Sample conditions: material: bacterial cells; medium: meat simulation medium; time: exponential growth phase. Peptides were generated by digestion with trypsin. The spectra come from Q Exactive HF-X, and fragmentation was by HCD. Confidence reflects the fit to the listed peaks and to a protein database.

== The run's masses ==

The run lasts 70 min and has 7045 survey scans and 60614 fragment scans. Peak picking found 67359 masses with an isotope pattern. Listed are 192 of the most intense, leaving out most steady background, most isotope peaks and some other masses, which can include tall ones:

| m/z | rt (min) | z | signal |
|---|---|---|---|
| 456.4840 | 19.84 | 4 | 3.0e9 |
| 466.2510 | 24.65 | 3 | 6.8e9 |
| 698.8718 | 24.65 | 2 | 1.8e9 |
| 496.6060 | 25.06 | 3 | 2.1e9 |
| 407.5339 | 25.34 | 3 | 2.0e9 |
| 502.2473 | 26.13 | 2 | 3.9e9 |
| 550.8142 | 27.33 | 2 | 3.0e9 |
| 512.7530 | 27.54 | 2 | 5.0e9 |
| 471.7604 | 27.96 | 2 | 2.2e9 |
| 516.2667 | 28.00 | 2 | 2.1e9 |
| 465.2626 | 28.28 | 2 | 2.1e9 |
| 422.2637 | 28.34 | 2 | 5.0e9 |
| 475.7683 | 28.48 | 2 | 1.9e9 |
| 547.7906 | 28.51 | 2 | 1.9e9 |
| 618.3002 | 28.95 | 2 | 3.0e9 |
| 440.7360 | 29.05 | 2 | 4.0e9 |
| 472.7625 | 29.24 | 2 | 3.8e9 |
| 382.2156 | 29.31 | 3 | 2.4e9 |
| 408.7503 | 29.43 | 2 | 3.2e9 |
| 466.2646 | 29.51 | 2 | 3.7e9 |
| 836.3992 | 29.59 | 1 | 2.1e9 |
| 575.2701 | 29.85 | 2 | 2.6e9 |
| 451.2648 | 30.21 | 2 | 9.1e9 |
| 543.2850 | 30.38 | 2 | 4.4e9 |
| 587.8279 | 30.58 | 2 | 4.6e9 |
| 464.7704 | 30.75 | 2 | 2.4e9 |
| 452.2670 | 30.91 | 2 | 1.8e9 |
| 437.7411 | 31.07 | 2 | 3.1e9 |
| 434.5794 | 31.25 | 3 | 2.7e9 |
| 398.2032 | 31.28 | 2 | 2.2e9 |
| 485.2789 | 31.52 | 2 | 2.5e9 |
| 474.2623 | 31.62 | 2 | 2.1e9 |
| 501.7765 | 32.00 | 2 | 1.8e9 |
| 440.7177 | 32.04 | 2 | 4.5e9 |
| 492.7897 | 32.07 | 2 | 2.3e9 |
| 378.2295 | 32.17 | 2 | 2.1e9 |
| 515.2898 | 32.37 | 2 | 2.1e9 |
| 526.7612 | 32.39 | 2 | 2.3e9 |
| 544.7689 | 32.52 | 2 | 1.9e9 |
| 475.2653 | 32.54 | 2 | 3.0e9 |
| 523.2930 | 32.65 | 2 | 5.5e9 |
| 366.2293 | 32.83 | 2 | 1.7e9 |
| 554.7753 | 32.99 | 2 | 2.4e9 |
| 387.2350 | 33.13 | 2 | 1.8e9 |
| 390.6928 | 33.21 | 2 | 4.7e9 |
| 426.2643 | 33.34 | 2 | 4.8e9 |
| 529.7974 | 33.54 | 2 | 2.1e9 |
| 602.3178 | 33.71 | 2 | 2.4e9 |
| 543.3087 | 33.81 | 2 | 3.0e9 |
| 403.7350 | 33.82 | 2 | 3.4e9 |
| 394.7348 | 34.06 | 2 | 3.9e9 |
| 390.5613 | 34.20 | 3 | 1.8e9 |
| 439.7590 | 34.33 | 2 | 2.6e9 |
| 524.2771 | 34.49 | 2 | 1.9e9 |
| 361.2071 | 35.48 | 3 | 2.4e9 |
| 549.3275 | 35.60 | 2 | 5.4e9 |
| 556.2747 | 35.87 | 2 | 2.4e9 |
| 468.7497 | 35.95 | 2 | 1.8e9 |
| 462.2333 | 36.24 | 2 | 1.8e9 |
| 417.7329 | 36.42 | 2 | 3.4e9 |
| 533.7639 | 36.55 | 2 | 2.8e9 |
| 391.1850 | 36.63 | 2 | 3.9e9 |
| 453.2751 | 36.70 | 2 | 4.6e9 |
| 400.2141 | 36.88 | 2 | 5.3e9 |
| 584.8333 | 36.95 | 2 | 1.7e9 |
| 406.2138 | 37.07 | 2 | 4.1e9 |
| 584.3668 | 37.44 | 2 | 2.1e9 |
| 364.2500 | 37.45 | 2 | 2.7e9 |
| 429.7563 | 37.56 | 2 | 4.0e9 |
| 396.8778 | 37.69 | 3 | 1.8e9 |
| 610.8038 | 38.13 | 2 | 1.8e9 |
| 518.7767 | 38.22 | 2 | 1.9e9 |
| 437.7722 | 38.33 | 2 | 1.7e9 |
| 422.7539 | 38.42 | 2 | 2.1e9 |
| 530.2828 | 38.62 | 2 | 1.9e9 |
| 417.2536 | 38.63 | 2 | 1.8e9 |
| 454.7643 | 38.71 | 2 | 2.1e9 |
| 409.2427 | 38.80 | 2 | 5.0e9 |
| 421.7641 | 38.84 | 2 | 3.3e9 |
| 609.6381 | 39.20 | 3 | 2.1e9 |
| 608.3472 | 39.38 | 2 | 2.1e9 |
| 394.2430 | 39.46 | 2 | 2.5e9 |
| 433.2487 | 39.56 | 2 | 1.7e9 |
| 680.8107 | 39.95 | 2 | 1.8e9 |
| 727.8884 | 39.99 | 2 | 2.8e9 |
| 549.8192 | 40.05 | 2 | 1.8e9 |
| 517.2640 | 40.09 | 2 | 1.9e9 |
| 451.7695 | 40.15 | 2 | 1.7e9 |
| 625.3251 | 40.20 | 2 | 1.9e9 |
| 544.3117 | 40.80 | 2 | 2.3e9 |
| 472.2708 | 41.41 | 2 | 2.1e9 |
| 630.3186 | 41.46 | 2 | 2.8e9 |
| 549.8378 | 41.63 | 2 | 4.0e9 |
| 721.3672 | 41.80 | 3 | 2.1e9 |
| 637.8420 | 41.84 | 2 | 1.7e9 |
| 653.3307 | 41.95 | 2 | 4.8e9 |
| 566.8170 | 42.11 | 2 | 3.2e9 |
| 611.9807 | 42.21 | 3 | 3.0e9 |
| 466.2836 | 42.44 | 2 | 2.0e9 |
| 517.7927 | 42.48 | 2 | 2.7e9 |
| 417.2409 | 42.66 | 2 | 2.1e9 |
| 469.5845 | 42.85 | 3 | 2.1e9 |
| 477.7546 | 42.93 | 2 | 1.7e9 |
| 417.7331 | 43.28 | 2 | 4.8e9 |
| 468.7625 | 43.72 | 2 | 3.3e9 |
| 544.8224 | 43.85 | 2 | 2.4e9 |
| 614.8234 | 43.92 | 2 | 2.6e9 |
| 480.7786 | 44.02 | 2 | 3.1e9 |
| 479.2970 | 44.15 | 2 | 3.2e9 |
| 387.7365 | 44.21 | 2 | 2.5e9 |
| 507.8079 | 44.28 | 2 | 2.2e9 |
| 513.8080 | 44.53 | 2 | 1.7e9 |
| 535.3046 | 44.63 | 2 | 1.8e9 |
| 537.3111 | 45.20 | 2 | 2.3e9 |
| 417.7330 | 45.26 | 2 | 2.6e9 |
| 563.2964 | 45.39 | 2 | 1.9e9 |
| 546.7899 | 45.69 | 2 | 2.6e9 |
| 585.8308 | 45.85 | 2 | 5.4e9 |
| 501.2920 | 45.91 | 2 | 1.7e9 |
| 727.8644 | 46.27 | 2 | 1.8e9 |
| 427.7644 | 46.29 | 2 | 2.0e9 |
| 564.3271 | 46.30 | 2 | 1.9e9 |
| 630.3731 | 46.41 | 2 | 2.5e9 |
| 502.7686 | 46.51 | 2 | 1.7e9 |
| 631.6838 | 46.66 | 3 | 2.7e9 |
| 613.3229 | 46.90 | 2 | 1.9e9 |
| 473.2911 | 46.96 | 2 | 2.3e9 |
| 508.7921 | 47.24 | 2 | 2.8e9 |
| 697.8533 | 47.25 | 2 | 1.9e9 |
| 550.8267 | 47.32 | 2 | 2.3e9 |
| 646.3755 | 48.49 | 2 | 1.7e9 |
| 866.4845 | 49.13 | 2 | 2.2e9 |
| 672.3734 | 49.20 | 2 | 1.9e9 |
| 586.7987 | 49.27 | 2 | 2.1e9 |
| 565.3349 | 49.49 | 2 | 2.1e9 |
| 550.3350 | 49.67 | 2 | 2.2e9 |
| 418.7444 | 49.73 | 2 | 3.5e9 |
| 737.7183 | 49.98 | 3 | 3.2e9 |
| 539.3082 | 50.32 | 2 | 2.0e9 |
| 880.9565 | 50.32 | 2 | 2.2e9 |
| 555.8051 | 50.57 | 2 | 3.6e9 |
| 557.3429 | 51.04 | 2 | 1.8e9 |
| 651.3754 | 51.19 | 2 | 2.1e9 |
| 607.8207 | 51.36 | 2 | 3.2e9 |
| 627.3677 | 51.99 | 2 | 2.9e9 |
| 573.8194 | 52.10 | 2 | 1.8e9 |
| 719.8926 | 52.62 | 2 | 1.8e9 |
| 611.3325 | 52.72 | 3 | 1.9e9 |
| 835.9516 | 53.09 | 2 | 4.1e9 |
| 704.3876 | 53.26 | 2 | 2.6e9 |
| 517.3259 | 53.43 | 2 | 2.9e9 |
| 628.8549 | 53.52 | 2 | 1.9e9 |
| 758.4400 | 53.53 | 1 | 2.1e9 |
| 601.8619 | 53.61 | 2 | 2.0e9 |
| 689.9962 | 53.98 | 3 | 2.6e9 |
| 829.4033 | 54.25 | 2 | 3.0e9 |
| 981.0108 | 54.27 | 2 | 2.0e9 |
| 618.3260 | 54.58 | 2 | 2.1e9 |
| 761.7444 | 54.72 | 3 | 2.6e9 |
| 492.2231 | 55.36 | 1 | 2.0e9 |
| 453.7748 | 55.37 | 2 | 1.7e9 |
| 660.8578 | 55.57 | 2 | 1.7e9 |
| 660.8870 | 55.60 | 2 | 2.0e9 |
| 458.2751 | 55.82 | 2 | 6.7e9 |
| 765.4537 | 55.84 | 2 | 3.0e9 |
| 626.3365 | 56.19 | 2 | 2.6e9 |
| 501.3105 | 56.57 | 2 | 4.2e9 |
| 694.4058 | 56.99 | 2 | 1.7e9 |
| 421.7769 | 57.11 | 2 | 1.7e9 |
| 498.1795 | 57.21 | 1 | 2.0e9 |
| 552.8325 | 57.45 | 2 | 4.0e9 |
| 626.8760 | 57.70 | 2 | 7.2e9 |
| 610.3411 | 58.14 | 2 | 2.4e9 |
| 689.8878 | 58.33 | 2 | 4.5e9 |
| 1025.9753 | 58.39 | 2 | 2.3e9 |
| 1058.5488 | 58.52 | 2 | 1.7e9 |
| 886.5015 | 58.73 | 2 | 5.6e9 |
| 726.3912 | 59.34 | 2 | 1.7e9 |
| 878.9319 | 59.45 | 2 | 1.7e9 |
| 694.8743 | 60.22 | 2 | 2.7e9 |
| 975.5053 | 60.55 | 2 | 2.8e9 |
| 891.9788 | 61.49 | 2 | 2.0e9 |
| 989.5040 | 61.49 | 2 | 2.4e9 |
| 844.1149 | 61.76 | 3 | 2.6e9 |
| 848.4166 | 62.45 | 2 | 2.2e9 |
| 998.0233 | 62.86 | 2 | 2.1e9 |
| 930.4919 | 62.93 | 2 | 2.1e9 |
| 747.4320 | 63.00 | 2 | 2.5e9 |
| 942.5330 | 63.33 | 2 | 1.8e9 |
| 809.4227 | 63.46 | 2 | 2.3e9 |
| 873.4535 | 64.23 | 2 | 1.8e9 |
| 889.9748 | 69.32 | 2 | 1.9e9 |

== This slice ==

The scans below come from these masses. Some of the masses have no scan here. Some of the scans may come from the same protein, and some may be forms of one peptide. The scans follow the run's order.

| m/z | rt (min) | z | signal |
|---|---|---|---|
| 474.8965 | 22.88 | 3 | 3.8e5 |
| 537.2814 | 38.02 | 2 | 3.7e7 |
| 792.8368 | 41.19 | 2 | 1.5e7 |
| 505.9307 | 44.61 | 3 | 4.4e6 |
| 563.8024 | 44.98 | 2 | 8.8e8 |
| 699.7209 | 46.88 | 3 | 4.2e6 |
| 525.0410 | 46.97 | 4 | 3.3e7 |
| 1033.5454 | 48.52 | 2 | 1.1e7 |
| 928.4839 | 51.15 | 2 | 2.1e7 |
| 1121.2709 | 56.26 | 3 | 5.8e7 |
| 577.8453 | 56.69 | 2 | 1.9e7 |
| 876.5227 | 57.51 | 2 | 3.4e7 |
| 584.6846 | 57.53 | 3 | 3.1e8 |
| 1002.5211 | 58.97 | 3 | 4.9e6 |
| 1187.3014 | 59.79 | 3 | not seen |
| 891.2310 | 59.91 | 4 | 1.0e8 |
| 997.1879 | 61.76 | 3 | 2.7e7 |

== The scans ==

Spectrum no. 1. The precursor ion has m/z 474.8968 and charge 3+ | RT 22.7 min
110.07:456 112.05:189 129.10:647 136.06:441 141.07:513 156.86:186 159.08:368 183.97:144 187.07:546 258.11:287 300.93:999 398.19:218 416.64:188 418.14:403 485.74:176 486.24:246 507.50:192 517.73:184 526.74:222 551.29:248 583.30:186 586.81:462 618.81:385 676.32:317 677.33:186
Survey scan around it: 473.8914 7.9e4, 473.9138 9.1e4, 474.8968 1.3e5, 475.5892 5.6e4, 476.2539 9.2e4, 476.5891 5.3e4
Best match: no reliable match

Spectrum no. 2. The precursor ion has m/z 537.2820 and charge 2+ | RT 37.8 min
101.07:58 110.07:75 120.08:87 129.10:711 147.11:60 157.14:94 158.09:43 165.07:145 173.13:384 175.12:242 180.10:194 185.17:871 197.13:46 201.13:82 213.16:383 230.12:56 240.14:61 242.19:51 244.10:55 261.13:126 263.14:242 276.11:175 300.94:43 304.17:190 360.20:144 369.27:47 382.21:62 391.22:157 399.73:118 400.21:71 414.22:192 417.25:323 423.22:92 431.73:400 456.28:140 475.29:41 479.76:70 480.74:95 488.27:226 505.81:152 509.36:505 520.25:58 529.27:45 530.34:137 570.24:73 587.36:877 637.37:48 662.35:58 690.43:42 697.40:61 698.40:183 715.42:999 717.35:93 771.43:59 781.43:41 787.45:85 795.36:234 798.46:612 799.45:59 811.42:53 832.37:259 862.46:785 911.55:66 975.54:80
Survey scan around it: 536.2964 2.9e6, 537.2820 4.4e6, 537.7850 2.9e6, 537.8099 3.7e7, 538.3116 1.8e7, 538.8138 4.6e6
Best match: LKDYGPHPF (low)
From: Cupin type-2 domain-containing protein (C122C_0152, A0ABP2B971), if the peptide is right
Ion assignments: y7 = 832.37; y2 = 263.14; y8²⁺ = 480.74; y6 = 717.35; imm(F) = 120.08; imm(H) = 110.07; b7 = 811.42; b2 = 242.19

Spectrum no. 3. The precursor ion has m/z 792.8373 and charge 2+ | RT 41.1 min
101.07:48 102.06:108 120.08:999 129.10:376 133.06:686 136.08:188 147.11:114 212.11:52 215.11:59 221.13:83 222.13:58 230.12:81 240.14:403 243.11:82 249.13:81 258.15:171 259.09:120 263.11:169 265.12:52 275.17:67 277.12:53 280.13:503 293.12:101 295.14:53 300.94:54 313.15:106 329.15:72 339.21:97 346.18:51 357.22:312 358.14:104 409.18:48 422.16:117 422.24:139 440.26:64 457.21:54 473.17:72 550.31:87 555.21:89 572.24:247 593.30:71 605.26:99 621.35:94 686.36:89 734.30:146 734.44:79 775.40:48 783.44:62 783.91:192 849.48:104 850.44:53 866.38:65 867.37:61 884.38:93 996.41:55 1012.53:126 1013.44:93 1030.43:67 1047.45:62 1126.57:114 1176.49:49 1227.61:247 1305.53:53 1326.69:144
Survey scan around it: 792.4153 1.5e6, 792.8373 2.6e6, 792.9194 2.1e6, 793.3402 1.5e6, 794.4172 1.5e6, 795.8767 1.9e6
Best match: VDNQDPNTYEEFN (high)
From: Aldo/keto reductase (C122C_1179, A0A9Q3SVG5)
Ion assignments: imm(F) = 120.08; y1 = 133.06; y2 = 280.13; b5 = 572.24; imm(Y) = 136.08; y2-NH3 = 263.11; int YEE = 422.16; imm(E) = 102.06; int PNT = 313.15; int DNQ = 358.14; int YE = 293.12; int PNTYE = 605.26; b8 = 884.38; y8 = 1013.44; b5-NH3 = 555.21; int NQ = 243.11; int EF-CO = 249.13; int DNQD = 473.17; b3 = 329.15; b9-NH3 = 1030.43; b8-H2O = 866.38; b9 = 1047.45; b8-NH3 = 867.37; b2 = 215.11; y8-NH3 = 996.41; b4 = 457.21; b11 = 1305.53; int PNT-H2O = 295.14; int EF = 277.12; int TY = 265.12; int PN = 212.11; b10 = 1176.49; imm(Q) = 101.07; y3 = 409.18
Looks chimeric with: EKVTNYDLAQFQK, 2+, precursor 792.42. Ions: y1 = 147.11; b2 = 258.15; y2 = 275.17; b3 = 357.22; y3 = 422.24; y4 = 550.31; y5 = 621.35; y9 = 1126.57; y10 = 1227.61; y11 = 1326.69

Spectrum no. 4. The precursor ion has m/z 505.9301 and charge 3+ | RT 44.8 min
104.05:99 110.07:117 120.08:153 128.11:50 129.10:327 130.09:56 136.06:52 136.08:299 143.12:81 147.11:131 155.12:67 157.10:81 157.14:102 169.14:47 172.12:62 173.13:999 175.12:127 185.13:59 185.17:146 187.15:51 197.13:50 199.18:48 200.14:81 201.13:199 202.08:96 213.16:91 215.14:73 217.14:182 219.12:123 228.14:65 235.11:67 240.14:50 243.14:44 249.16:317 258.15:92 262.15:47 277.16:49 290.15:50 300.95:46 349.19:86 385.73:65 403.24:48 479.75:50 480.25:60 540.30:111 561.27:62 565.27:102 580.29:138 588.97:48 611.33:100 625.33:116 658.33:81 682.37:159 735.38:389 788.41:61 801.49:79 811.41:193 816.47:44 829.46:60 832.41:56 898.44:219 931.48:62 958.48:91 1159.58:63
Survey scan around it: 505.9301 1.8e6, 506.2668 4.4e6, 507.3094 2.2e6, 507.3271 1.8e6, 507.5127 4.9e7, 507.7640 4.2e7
Best match: SIGVSNFEAAHLDR (high)
From: Aldo/keto reductase (C122C_1179, A0A9Q3SVG5)
Ion assignments: a2 = 173.13; b2 = 201.13; y7 = 811.41; y6 = 682.37; imm(F) = 120.08; y10²⁺ = 580.29; y1 = 175.12; imm(H) = 110.07; y4 = 540.30; y5 = 611.33; b3 = 258.15; y8 = 958.48; y12²⁺ = 658.33; y8²⁺+i = 480.25; y2 = 290.15; b3-H2O = 240.14; y8²⁺ = 479.75; y3 = 403.24

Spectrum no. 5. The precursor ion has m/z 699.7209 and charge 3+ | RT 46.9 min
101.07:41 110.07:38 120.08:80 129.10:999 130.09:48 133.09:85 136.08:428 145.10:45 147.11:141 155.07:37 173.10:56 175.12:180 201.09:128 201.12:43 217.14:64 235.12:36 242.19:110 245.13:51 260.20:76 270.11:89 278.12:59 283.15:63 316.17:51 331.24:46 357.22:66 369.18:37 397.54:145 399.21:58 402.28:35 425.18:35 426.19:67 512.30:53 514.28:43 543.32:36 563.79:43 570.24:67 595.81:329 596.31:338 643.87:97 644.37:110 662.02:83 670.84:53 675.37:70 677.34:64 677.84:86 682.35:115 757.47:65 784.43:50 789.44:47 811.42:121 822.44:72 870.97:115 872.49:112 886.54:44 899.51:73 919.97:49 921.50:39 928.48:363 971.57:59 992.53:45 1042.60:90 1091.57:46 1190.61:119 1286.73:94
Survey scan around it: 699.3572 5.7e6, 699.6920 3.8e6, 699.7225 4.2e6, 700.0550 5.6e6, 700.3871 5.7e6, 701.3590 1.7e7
Best match: LKDYGPHPFAVDLNQAAIK (high)
From: Cupin type-2 domain-containing protein (C122C_0152, A0ABP2B971)
Ion assignments: y1-H2O = 129.10; imm(Y) = 136.08; y17²⁺ = 928.48; y1 = 147.11; b7 = 811.42; y16²⁺ = 870.97; y8 = 872.49; b2 = 242.19; y6 = 644.37; y12²⁺ = 643.87; y12 = 1286.73; y10 = 1042.60; y18³⁺ = 662.02; imm(F) = 120.08; y2 = 260.20; b3 = 357.22; y7 = 757.47; y9 = 971.57; b12²⁺ = 670.84; int PFA = 316.17; y17-NH3²⁺ = 919.97; y1-NH3 = 130.09; y15²⁺ = 789.44; y3 = 331.24; y18²⁺ = 992.53; b10²⁺ = 563.79; imm(Q) = 101.07; imm(H) = 110.07; y4 = 402.28

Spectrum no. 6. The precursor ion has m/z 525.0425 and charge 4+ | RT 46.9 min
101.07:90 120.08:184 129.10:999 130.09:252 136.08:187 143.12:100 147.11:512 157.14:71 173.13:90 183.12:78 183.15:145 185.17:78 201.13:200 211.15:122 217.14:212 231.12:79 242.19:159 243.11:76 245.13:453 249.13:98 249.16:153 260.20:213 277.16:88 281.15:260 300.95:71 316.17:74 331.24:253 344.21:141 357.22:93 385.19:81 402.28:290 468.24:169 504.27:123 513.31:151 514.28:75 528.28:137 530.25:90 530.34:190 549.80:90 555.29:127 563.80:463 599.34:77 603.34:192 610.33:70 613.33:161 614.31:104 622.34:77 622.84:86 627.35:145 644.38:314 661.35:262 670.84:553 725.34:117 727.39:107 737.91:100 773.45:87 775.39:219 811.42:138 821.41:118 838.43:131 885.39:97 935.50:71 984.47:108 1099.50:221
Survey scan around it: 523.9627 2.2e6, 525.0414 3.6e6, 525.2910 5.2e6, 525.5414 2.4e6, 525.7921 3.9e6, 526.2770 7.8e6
The same neutral mass as scan 5, at another charge and at about the same time. Shared peaks include that scan's b7, b10²⁺, b12²⁺, y1, y2, y3, y4 and y6.
Best match: LKDYGPHPFAVDLNQAAIK (high)
From: Cupin type-2 domain-containing protein (C122C_0152, A0ABP2B971)
Ion assignments: y1-H2O = 129.10; b12²⁺ = 670.84; y1 = 147.11; b10²⁺ = 563.80; y6 = 644.38; y4 = 402.28; y3 = 331.24; y1-NH3 = 130.09; y2 = 260.20; imm(Y) = 136.08; imm(F) = 120.08; b11²⁺ = 613.33; b2 = 242.19; y5-NH3 = 513.31; y6-NH3 = 627.35; b7 = 811.42; b9²⁺ = 528.28; b13²⁺ = 727.39; b3 = 357.22; imm(Q) = 101.07; int NQAA = 385.19; int NQ = 243.11; int PFA = 316.17

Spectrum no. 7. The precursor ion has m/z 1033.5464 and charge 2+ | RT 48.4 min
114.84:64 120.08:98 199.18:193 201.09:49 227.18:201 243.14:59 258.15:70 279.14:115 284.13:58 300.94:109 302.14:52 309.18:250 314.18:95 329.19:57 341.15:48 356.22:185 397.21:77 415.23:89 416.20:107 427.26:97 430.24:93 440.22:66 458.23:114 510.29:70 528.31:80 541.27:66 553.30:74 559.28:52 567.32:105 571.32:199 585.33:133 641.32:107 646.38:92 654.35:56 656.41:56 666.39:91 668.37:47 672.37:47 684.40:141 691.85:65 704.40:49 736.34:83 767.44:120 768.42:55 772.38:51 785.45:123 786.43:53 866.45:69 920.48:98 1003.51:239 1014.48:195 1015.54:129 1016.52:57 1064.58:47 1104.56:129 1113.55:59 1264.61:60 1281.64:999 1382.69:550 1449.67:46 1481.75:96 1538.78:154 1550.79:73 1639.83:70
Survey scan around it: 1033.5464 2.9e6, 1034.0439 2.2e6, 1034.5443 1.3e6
Best match: IIEATGVTPAVNQNEIHPY (high)
From: Aldo/keto reductase (C122C_1179, A0A9Q3SVG5)
Ion assignments: y11 = 1281.64; y12 = 1382.69; b2 = 227.18; y8 = 1014.48; a2 = 199.18; b3 = 356.22; y14 = 1538.78; b7 = 684.40; b6 = 585.33; b8 = 785.45; b8-H2O = 767.44; y2 = 279.14; y3 = 416.20; y11²⁺ = 641.32; b6-H2O = 567.32; b4 = 427.26; y13 = 1481.75; int IEA = 314.18; b7-H2O = 666.39; int IEAT = 415.23; b5 = 528.31; b5-H2O = 510.29; int TGV = 258.15; y15 = 1639.83; y12²⁺ = 691.85; y11-NH3 = 1264.61; int IE = 243.14; y9 = 1113.55; int EAT-H2O = 284.13; int ATGV = 329.19; a7 = 656.41; int EAT = 302.14; y6 = 772.38; int EA = 201.09

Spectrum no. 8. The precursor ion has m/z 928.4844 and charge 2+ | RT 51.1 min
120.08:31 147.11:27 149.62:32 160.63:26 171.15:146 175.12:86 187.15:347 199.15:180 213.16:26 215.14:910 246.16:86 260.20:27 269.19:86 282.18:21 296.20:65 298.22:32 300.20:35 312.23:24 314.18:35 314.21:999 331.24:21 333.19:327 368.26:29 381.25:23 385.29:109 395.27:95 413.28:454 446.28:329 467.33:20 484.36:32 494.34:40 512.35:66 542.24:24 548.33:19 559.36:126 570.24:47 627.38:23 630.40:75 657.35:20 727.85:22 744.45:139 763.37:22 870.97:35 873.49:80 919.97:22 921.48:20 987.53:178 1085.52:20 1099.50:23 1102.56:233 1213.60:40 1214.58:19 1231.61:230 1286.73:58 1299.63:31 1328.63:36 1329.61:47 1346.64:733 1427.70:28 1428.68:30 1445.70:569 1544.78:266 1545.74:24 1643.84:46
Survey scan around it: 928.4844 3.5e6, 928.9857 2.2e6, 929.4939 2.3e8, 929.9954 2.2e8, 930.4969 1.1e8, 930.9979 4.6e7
Relative to scan 5, the neutral mass is about 241.19 Da lighter. Shared peaks include scan 5's y1, y2, y3, y12 and y16²⁺. Shifted by that mass: scan 5's b7 to 570.24 (b5 here).
Best match: DYGPHPFAVDLNQAAIK (fairly high)
From: Cupin type-2 domain-containing protein (C122C_0152, A0ABP2B971)
Ion assignments: y3-NH3 = 314.21; y12 = 1286.73; b5 = 570.24; y16²⁺ = 870.97; imm(F) = 120.08; y2 = 260.20; y1 = 147.11; a5 = 542.24; b10 = 1099.50; parent-NH3²⁺ = 919.97; b14²⁺ = 763.37; b13²⁺ = 727.85; y3 = 331.24

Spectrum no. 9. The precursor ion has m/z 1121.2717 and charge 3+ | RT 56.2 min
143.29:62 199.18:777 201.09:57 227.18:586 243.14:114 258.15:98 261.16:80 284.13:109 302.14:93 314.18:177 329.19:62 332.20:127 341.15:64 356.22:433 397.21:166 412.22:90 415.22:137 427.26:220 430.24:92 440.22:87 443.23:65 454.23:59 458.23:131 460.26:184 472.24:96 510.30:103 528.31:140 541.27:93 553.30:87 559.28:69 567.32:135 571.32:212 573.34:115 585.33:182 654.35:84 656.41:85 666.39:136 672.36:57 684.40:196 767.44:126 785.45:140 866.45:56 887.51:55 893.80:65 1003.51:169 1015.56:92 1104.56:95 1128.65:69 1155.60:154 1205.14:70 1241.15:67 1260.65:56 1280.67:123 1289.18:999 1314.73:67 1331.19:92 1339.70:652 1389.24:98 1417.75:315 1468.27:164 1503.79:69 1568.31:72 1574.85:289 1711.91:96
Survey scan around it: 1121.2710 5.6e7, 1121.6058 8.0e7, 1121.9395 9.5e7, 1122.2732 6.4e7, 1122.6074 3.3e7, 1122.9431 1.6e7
Against scan 7, the neutral mass is about 1295.72 Da heavier. The peaks in common include that scan's b2, b3, b4, b5, b6, b7 and b8. Shifted by that mass, divided by the ion's charge: that scan's y2 to 1574.85 (y13 here), y3 to 1711.91 (y14 here), y11²⁺ to 1289.18 (y22²⁺ here), y12²⁺ to 1339.70 (y23²⁺ here).
Best match: IIEATGVTPAVNQNEIHPYWIQNSLLQANK (high)
From: Aldo/keto reductase (C122C_1179, A0A9Q3SVG5)
Ion assignments: y22²⁺ = 1289.18; a2 = 199.18; y23²⁺ = 1339.70; b2 = 227.18; b3 = 356.22; y25²⁺ = 1417.75; y13 = 1574.85; b4 = 427.26; b7 = 684.40; y4 = 460.26; b6 = 585.33; int IEA = 314.18; y26²⁺ = 1468.27; y19²⁺ = 1155.60; b5 = 528.31; b8 = 785.45; int IEAT = 415.22; b7-H2O = 666.39; b6-H2O = 567.32; y3 = 332.20; b8-H2O = 767.44; y22-NH3²⁺ = 1280.67; y5 = 573.34; int IE = 243.14; int EAT-H2O = 284.13; b5-H2O = 510.30; int TGV = 258.15; y24²⁺ = 1389.24; y14 = 1711.91; int EAT = 302.14; y23-NH3²⁺ = 1331.19; y9 = 1015.56; a7 = 656.41; y2 = 261.16; y28²⁺ = 1568.31; y20²⁺ = 1205.14; y10 = 1128.65; y27²⁺ = 1503.79; y11 = 1314.73; y4-NH3 = 443.23; int ATGV = 329.19; int EA = 201.09; y8 = 887.51

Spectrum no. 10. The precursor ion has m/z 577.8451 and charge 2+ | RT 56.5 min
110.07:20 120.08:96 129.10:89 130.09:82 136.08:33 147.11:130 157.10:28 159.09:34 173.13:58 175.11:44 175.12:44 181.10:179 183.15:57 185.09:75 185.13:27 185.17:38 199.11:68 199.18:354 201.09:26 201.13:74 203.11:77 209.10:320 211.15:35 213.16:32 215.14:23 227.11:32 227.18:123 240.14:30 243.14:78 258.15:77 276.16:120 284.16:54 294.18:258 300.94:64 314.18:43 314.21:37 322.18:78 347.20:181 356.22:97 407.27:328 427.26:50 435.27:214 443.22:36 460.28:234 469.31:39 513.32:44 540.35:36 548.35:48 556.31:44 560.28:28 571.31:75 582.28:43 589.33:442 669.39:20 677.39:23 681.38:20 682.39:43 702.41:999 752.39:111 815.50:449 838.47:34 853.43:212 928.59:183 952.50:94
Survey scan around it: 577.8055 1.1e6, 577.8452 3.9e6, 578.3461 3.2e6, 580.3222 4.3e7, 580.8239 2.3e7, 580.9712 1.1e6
Best match: EPIILELAEK (high)
From: Aldo/keto reductase (C122C_1179, A0A9Q3SVG5)
Ion assignments: y6 = 702.41; y7 = 815.50; y5 = 589.33; int II-CO = 199.18; b2-H2O = 209.10; y4 = 460.28; b4-H2O = 435.27; y8 = 928.59; y3 = 347.20; y1 = 147.11; int II = 227.18; y2 = 276.16; int ILE = 356.22; y1-H2O = 129.10; y1-NH3 = 130.09; b3-H2O = 322.18; int LE = 243.14; y2-H2O = 258.15; y5-H2O = 571.31; a2 = 199.11; int PI-CO = 183.15; int LELA = 427.26; b5-H2O = 548.35; y9²⁺ = 513.32; int ELA = 314.18; int ELAE = 443.22; int PI = 211.15; b2 = 227.11; int LA = 185.13; int AE = 201.09; int LE-CO = 215.14; b6-H2O = 677.39

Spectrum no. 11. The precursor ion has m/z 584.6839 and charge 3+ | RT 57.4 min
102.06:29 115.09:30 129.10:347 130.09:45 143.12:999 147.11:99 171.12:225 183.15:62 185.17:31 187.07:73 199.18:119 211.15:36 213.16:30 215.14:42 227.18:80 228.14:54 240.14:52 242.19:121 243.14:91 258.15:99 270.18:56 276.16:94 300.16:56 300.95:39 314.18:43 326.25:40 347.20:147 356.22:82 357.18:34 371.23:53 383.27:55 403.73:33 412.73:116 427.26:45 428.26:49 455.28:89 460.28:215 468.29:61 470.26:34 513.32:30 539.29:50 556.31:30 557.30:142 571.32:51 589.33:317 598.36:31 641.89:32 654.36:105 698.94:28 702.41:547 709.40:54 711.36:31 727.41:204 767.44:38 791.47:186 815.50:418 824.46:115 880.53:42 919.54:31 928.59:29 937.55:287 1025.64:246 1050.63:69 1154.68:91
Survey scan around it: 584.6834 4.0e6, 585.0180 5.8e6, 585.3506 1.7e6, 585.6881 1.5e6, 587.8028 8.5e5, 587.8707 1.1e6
Against scan 10, this peptide measures about 597.35 Da heavier. Recurring here: that scan's y2, y3, y4, y5, y6, y7, y8 and y9²⁺. Moved by the same mass: scan 10's b2 to 824.46 (b8 here).
Best match: GIGELKEPIILELAEK (high)
From: Aldo/keto reductase (C122C_1179, A0A9Q3SVG5)
Ion assignments: a2 = 143.12; y6 = 702.41; y7 = 815.50; y1-H2O = 129.10; y5 = 589.33; b9 = 937.55; y9 = 1025.64; b2 = 171.12; y4 = 460.28; b7 = 727.41; y14²⁺ = 791.47; y3 = 347.20; int LK = 242.19; int II-CO = 199.18; b8²⁺ = 412.73; b8 = 824.46; y1 = 147.11; y2-H2O = 258.15; y2 = 276.16; int EL = 243.14; y10 = 1154.68; int ILE = 356.22; int II = 227.18; int GE = 187.07; b10 = 1050.63; int PI-CO = 183.15; int LKEP = 468.29; int IGE = 300.16; b3 = 228.14; b7-H2O = 709.40; int ELK = 371.23; y5-H2O = 571.32; int GELK = 428.26; y1-NH3 = 130.09; int LELA = 427.26; int ELA = 314.18; int EL-CO = 215.14; int PI = 211.15; b5 = 470.26; b4 = 357.18; b8-H2O²⁺ = 403.73; y11²⁺ = 641.89; b9-H2O = 919.54; b6 = 598.36; y9²⁺ = 513.32; imm(E) = 102.06; y8 = 928.59

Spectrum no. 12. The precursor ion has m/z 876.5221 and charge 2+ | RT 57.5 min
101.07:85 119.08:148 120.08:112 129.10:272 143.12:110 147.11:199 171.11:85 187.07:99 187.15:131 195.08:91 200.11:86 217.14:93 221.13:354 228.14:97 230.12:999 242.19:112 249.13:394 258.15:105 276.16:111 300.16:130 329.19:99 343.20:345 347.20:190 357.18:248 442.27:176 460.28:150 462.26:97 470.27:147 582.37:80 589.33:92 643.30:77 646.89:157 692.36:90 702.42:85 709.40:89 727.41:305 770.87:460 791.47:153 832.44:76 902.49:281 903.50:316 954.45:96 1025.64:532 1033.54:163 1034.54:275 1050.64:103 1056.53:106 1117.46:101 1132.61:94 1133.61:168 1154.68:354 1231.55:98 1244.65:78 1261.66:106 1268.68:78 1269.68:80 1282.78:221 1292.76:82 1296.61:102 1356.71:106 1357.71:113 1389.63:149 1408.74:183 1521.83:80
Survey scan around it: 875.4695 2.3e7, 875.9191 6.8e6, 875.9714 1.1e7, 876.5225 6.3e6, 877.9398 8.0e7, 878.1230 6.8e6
Same neutral mass as scan 11, in a different charge state and at about the same time. Recurring here: scan 11's b10, y1, y3, y4, y5, y9, y10 and y14²⁺.
Best match: GIGELKEPIILELAEK (high)
From: Aldo/keto reductase (C122C_1179, A0A9Q3SVG5)
Ion assignments: y9 = 1025.64; y10 = 1154.68; b7 = 727.41; y1-H2O = 129.10; b4 = 357.18; y11 = 1282.78; y1 = 147.11; y3 = 347.20; y4-H2O = 442.27; b12²⁺ = 646.89; y14²⁺ = 791.47; y4 = 460.28; b5 = 470.27; int IGE = 300.16; a2 = 143.12; y2-H2O = 258.15; b10 = 1050.64; y3-H2O = 329.19; b3 = 228.14; y5 = 589.33; b7-H2O = 709.40; b2 = 171.11; b12 = 1292.76; b11²⁺ = 582.37

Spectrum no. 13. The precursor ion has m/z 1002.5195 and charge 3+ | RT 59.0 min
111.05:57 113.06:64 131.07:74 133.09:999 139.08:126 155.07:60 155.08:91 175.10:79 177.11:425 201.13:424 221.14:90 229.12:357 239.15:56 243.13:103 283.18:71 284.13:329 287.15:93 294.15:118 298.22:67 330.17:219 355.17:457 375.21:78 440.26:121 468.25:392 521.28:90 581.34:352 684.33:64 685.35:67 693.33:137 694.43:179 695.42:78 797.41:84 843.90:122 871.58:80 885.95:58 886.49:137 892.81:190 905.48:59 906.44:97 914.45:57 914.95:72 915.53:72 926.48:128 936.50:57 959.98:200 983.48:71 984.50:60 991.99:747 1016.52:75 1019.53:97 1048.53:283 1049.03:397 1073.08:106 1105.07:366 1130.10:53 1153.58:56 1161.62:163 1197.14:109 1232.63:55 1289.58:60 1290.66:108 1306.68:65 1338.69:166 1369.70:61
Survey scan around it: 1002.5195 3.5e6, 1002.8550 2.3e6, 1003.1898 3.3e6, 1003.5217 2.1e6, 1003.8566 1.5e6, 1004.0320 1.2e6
Best match: DITPGEAIIIPDNTWHNVINVGDQVM[Oxidation]K (high)
From: Cupin type-2 domain-containing protein (C122C_0152, A0ABP2B971)
Ion assignments: y17²⁺ = 991.99; int PGEA = 355.17; a2 = 201.13; y18²⁺+i = 1049.03; int PGEAI = 468.25; y19²⁺ = 1105.07; b2 = 229.12; int PGEAII = 581.34; int PGE = 284.13; y18²⁺ = 1048.53; b3 = 330.17; y17-CH4SO²⁺ = 959.98; y24²⁺ = 1338.69; y20²⁺ = 1161.62; y6 = 693.33; y25³⁺ = 926.48; y2 = 294.15; y21²⁺ = 1197.14; y19-CH4SO²⁺ = 1073.08; y9 = 1019.53; y8 = 906.44; y4 = 521.28; b8 = 797.41; y17-NH3²⁺ = 983.48; y12²⁺ = 685.35; int AII = 298.22; y24-CH4SO²⁺ = 1306.68; b7 = 684.33; y12 = 1369.70; y15²⁺ = 885.95; y11 = 1232.63

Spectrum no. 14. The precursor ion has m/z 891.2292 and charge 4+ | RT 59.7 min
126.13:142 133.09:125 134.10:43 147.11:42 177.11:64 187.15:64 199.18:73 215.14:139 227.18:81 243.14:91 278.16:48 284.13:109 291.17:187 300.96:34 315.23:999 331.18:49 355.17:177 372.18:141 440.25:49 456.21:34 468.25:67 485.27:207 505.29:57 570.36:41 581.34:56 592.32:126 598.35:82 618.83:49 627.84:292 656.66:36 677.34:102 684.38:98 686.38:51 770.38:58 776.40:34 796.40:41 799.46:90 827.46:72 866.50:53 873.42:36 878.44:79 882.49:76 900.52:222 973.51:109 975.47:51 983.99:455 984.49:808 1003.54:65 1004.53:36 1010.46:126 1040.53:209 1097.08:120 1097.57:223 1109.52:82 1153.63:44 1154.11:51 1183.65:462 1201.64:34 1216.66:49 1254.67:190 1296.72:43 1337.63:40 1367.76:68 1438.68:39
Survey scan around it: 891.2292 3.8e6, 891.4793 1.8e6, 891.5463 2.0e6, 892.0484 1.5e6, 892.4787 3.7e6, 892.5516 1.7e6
Best match: LTIDKDITPGEAIIIPDNTWHNVINVGDQVMK as its M+2 isotope (medium) / LTIDKDITPGEAIIIPDN[Deamidated]TWHNVINVGDQVMK as its M+1 isotope (very low)
From: Cupin type-2 domain-containing protein (C122C_0152, A0ABP2B971)
Ion assignments under the best match: y17²⁺+i = 984.49; b11 = 1183.65; y17²⁺ = 983.99; b12²⁺ = 627.84; b8 = 900.52; y18²⁺ = 1040.53; b12 = 1254.67; int PGEA = 355.17; b2 = 215.14; b11²⁺ = 592.32; y19²⁺ = 1097.08; int PGE = 284.13; y6 = 677.34; b13²⁺ = 684.38; b7 = 799.46; b13 = 1367.76; int PGEAI = 468.25; y9 = 1003.54; a2 = 187.15; y4 = 505.29; int PGEAII = 581.34; y17-NH3²⁺ = 975.47; b6 = 686.38; b12-H2O²⁺ = 618.83; y11 = 1216.66; y2 = 278.16; y1 = 147.11; y8-NH3 = 873.42; y7 = 776.40

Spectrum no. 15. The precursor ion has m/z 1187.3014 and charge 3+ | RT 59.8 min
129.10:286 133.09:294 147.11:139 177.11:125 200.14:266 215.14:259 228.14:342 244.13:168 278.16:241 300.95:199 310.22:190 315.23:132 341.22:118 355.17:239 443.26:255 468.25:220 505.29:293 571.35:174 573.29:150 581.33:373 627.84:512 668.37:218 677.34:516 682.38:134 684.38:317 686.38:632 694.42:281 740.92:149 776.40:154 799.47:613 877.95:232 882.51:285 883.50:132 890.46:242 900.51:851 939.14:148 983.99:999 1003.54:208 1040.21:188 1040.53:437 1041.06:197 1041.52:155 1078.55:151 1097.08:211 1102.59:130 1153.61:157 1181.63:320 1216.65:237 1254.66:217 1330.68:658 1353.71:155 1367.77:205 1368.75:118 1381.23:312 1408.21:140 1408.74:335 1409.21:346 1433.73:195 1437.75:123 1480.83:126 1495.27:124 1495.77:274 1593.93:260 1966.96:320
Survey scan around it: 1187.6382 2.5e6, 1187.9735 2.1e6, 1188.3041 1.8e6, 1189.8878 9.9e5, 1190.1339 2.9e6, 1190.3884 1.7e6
Best match: LTIDKDITPGEAIIIPDNTWHNVINVGDQVMK (high)
From: Cupin type-2 domain-containing protein (C122C_0152, A0ABP2B971)
Ion assignments: y17²⁺ = 983.99; b8 = 900.51; y24²⁺ = 1330.68; b6 = 686.38; b7 = 799.47; y6 = 677.34; b12²⁺ = 627.84; y18²⁺ = 1040.53; int PGEAII = 581.33; int IN = 228.14; y17 = 1966.96; parent-NH3³⁺ = 1181.63; b13²⁺ = 684.38; y25²⁺ = 1381.23; y4 = 505.29; y1-H2O = 129.10; b8-H2O = 882.51; y27²⁺+i = 1495.77; int IN-CO = 200.14; b15 = 1593.93; b2 = 215.14; b4 = 443.26; y8 = 890.46; y2 = 278.16; int PGEA = 355.17; y11 = 1216.65; y15²⁺ = 877.95; int PGEAI = 468.25; b6-H2O = 668.37; b12 = 1254.66; y19²⁺ = 1097.08; y9 = 1003.54; b13 = 1367.77; b3-H2O = 310.22; b5 = 571.35; int DK = 244.13; y20²⁺ = 1153.61; y12 = 1353.71; y7 = 776.40; b14²⁺ = 740.92; y1 = 147.11; b8-NH3 = 883.50; y10 = 1102.59; b14 = 1480.83; y27²⁺ = 1495.27; y26²⁺ = 1437.75

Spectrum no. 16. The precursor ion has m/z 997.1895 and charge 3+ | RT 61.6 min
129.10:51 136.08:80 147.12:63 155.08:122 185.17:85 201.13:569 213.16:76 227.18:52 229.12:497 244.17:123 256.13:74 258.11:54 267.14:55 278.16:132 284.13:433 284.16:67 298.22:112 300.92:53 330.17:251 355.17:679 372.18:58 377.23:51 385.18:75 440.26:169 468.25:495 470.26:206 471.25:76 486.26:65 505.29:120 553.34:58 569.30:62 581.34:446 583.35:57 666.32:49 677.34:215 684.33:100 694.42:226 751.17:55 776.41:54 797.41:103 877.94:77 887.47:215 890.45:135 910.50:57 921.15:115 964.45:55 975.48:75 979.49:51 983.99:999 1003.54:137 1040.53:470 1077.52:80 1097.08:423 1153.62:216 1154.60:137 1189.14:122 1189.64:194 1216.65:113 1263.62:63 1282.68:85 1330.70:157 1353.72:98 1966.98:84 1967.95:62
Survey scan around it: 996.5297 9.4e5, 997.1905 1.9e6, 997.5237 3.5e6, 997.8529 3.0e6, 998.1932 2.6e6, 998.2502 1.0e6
Against scan 13, this peptide measures about 15.99 Da lighter. Recurring here: scan 13's b2, b3, b7 and b8. Moved by the same mass: that scan's y2 to 278.16, y4 to 505.29, y6 to 677.34, y8 to 890.45, y9 to 1003.54.
Best match: DITPGEAIIIPDNTWHNVINVGDQVMK (high)
From: Cupin type-2 domain-containing protein (C122C_0152, A0ABP2B971)
Ion assignments: y17²⁺ = 983.99; int PGEA = 355.17; a2 = 201.13; b2 = 229.12; int PGEAI = 468.25; y18²⁺ = 1040.53; int PGEAII = 581.34; int PGE = 284.13; y19²⁺ = 1097.08; b3 = 330.17; y20²⁺ = 1153.62; y6 = 677.34; y24³⁺ = 887.47; y21²⁺+i = 1189.64; y24²⁺ = 1330.70; y9 = 1003.54; y8 = 890.45; y2 = 278.16; int PG = 155.08; y21²⁺ = 1189.14; y4 = 505.29; y25³⁺ = 921.15; y11 = 1216.65; int AII = 298.22; b8 = 797.41; b7 = 684.33; y12 = 1353.72; int VI-CO = 185.17; y17 = 1966.98; y15²⁺ = 877.94; int VI = 213.16; y17-NH3²⁺ = 975.48; int TPGE = 385.18; int TPG = 256.13; y1 = 147.12; b9 = 910.50; y7 = 776.41; int GEA = 258.11; int II = 227.18; y1-H2O = 129.10; y3 = 377.23; b7-H2O = 666.32

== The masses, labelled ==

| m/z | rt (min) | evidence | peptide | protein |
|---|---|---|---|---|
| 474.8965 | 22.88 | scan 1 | not assigned | - |
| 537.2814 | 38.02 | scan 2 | LKDYGPHPF (uncertain) | Cupin type-2 domain-containing protein (A0ABP2B971), if the peptide is right |
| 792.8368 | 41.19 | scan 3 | VDNQDPNTYEEFN | Aldo/keto reductase (A0A9Q3SVG5) |
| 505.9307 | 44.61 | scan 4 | SIGVSNFEAAHLDR | Aldo/keto reductase (A0A9Q3SVG5) |
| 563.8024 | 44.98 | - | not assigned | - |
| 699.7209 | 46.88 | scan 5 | LKDYGPHPFAVDLNQAAIK | Cupin type-2 domain-containing protein (A0ABP2B971) |
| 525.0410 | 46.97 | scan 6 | LKDYGPHPFAVDLNQAAIK | Cupin type-2 domain-containing protein (A0ABP2B971) |
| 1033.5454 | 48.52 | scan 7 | IIEATGVTPAVNQNEIHPY | Aldo/keto reductase (A0A9Q3SVG5) |
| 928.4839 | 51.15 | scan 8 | DYGPHPFAVDLNQAAIK | Cupin type-2 domain-containing protein (A0ABP2B971) |
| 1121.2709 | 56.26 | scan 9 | IIEATGVTPAVNQNEIHPYWIQNSLLQANK | Aldo/keto reductase (A0A9Q3SVG5) |
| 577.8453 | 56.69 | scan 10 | EPIILELAEK | Aldo/keto reductase (A0A9Q3SVG5) |
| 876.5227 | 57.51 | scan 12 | GIGELKEPIILELAEK | Aldo/keto reductase (A0A9Q3SVG5) |
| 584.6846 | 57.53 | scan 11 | GIGELKEPIILELAEK | Aldo/keto reductase (A0A9Q3SVG5) |
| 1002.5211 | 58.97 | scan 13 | DITPGEAIIIPDNTWHNVINVGDQVM[Oxidation]K | Cupin type-2 domain-containing protein (A0ABP2B971) |
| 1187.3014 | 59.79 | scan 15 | LTIDKDITPGEAIIIPDNTWHNVINVGDQVMK | Cupin type-2 domain-containing protein (A0ABP2B971) |
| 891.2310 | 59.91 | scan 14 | LTIDKDITPGEAIIIPDNTWHNVINVGDQVMK as its M+2 isotope (uncertain) | Cupin type-2 domain-containing protein (A0ABP2B971) |
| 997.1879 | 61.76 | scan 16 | DITPGEAIIIPDNTWHNVINVGDQVMK | Cupin type-2 domain-containing protein (A0ABP2B971) |

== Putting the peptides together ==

- Scans 3, 4, 7, 9, 10, 11 and 12: 6 peptides of Aldo/keto reductase (C122C_1179, A0A9Q3SVG5). These scans cover residues 138-181, 196-211 and 270-282 of its 282 residues.
- Scans 5, 6, 8, 13, 14, 15 and 16: 4 peptides of Cupin type-2 domain-containing protein (C122C_0152, A0ABP2B971). These scans cover residues 8-26 and 84-115 of its 149 residues. Scan 2 may belong here too.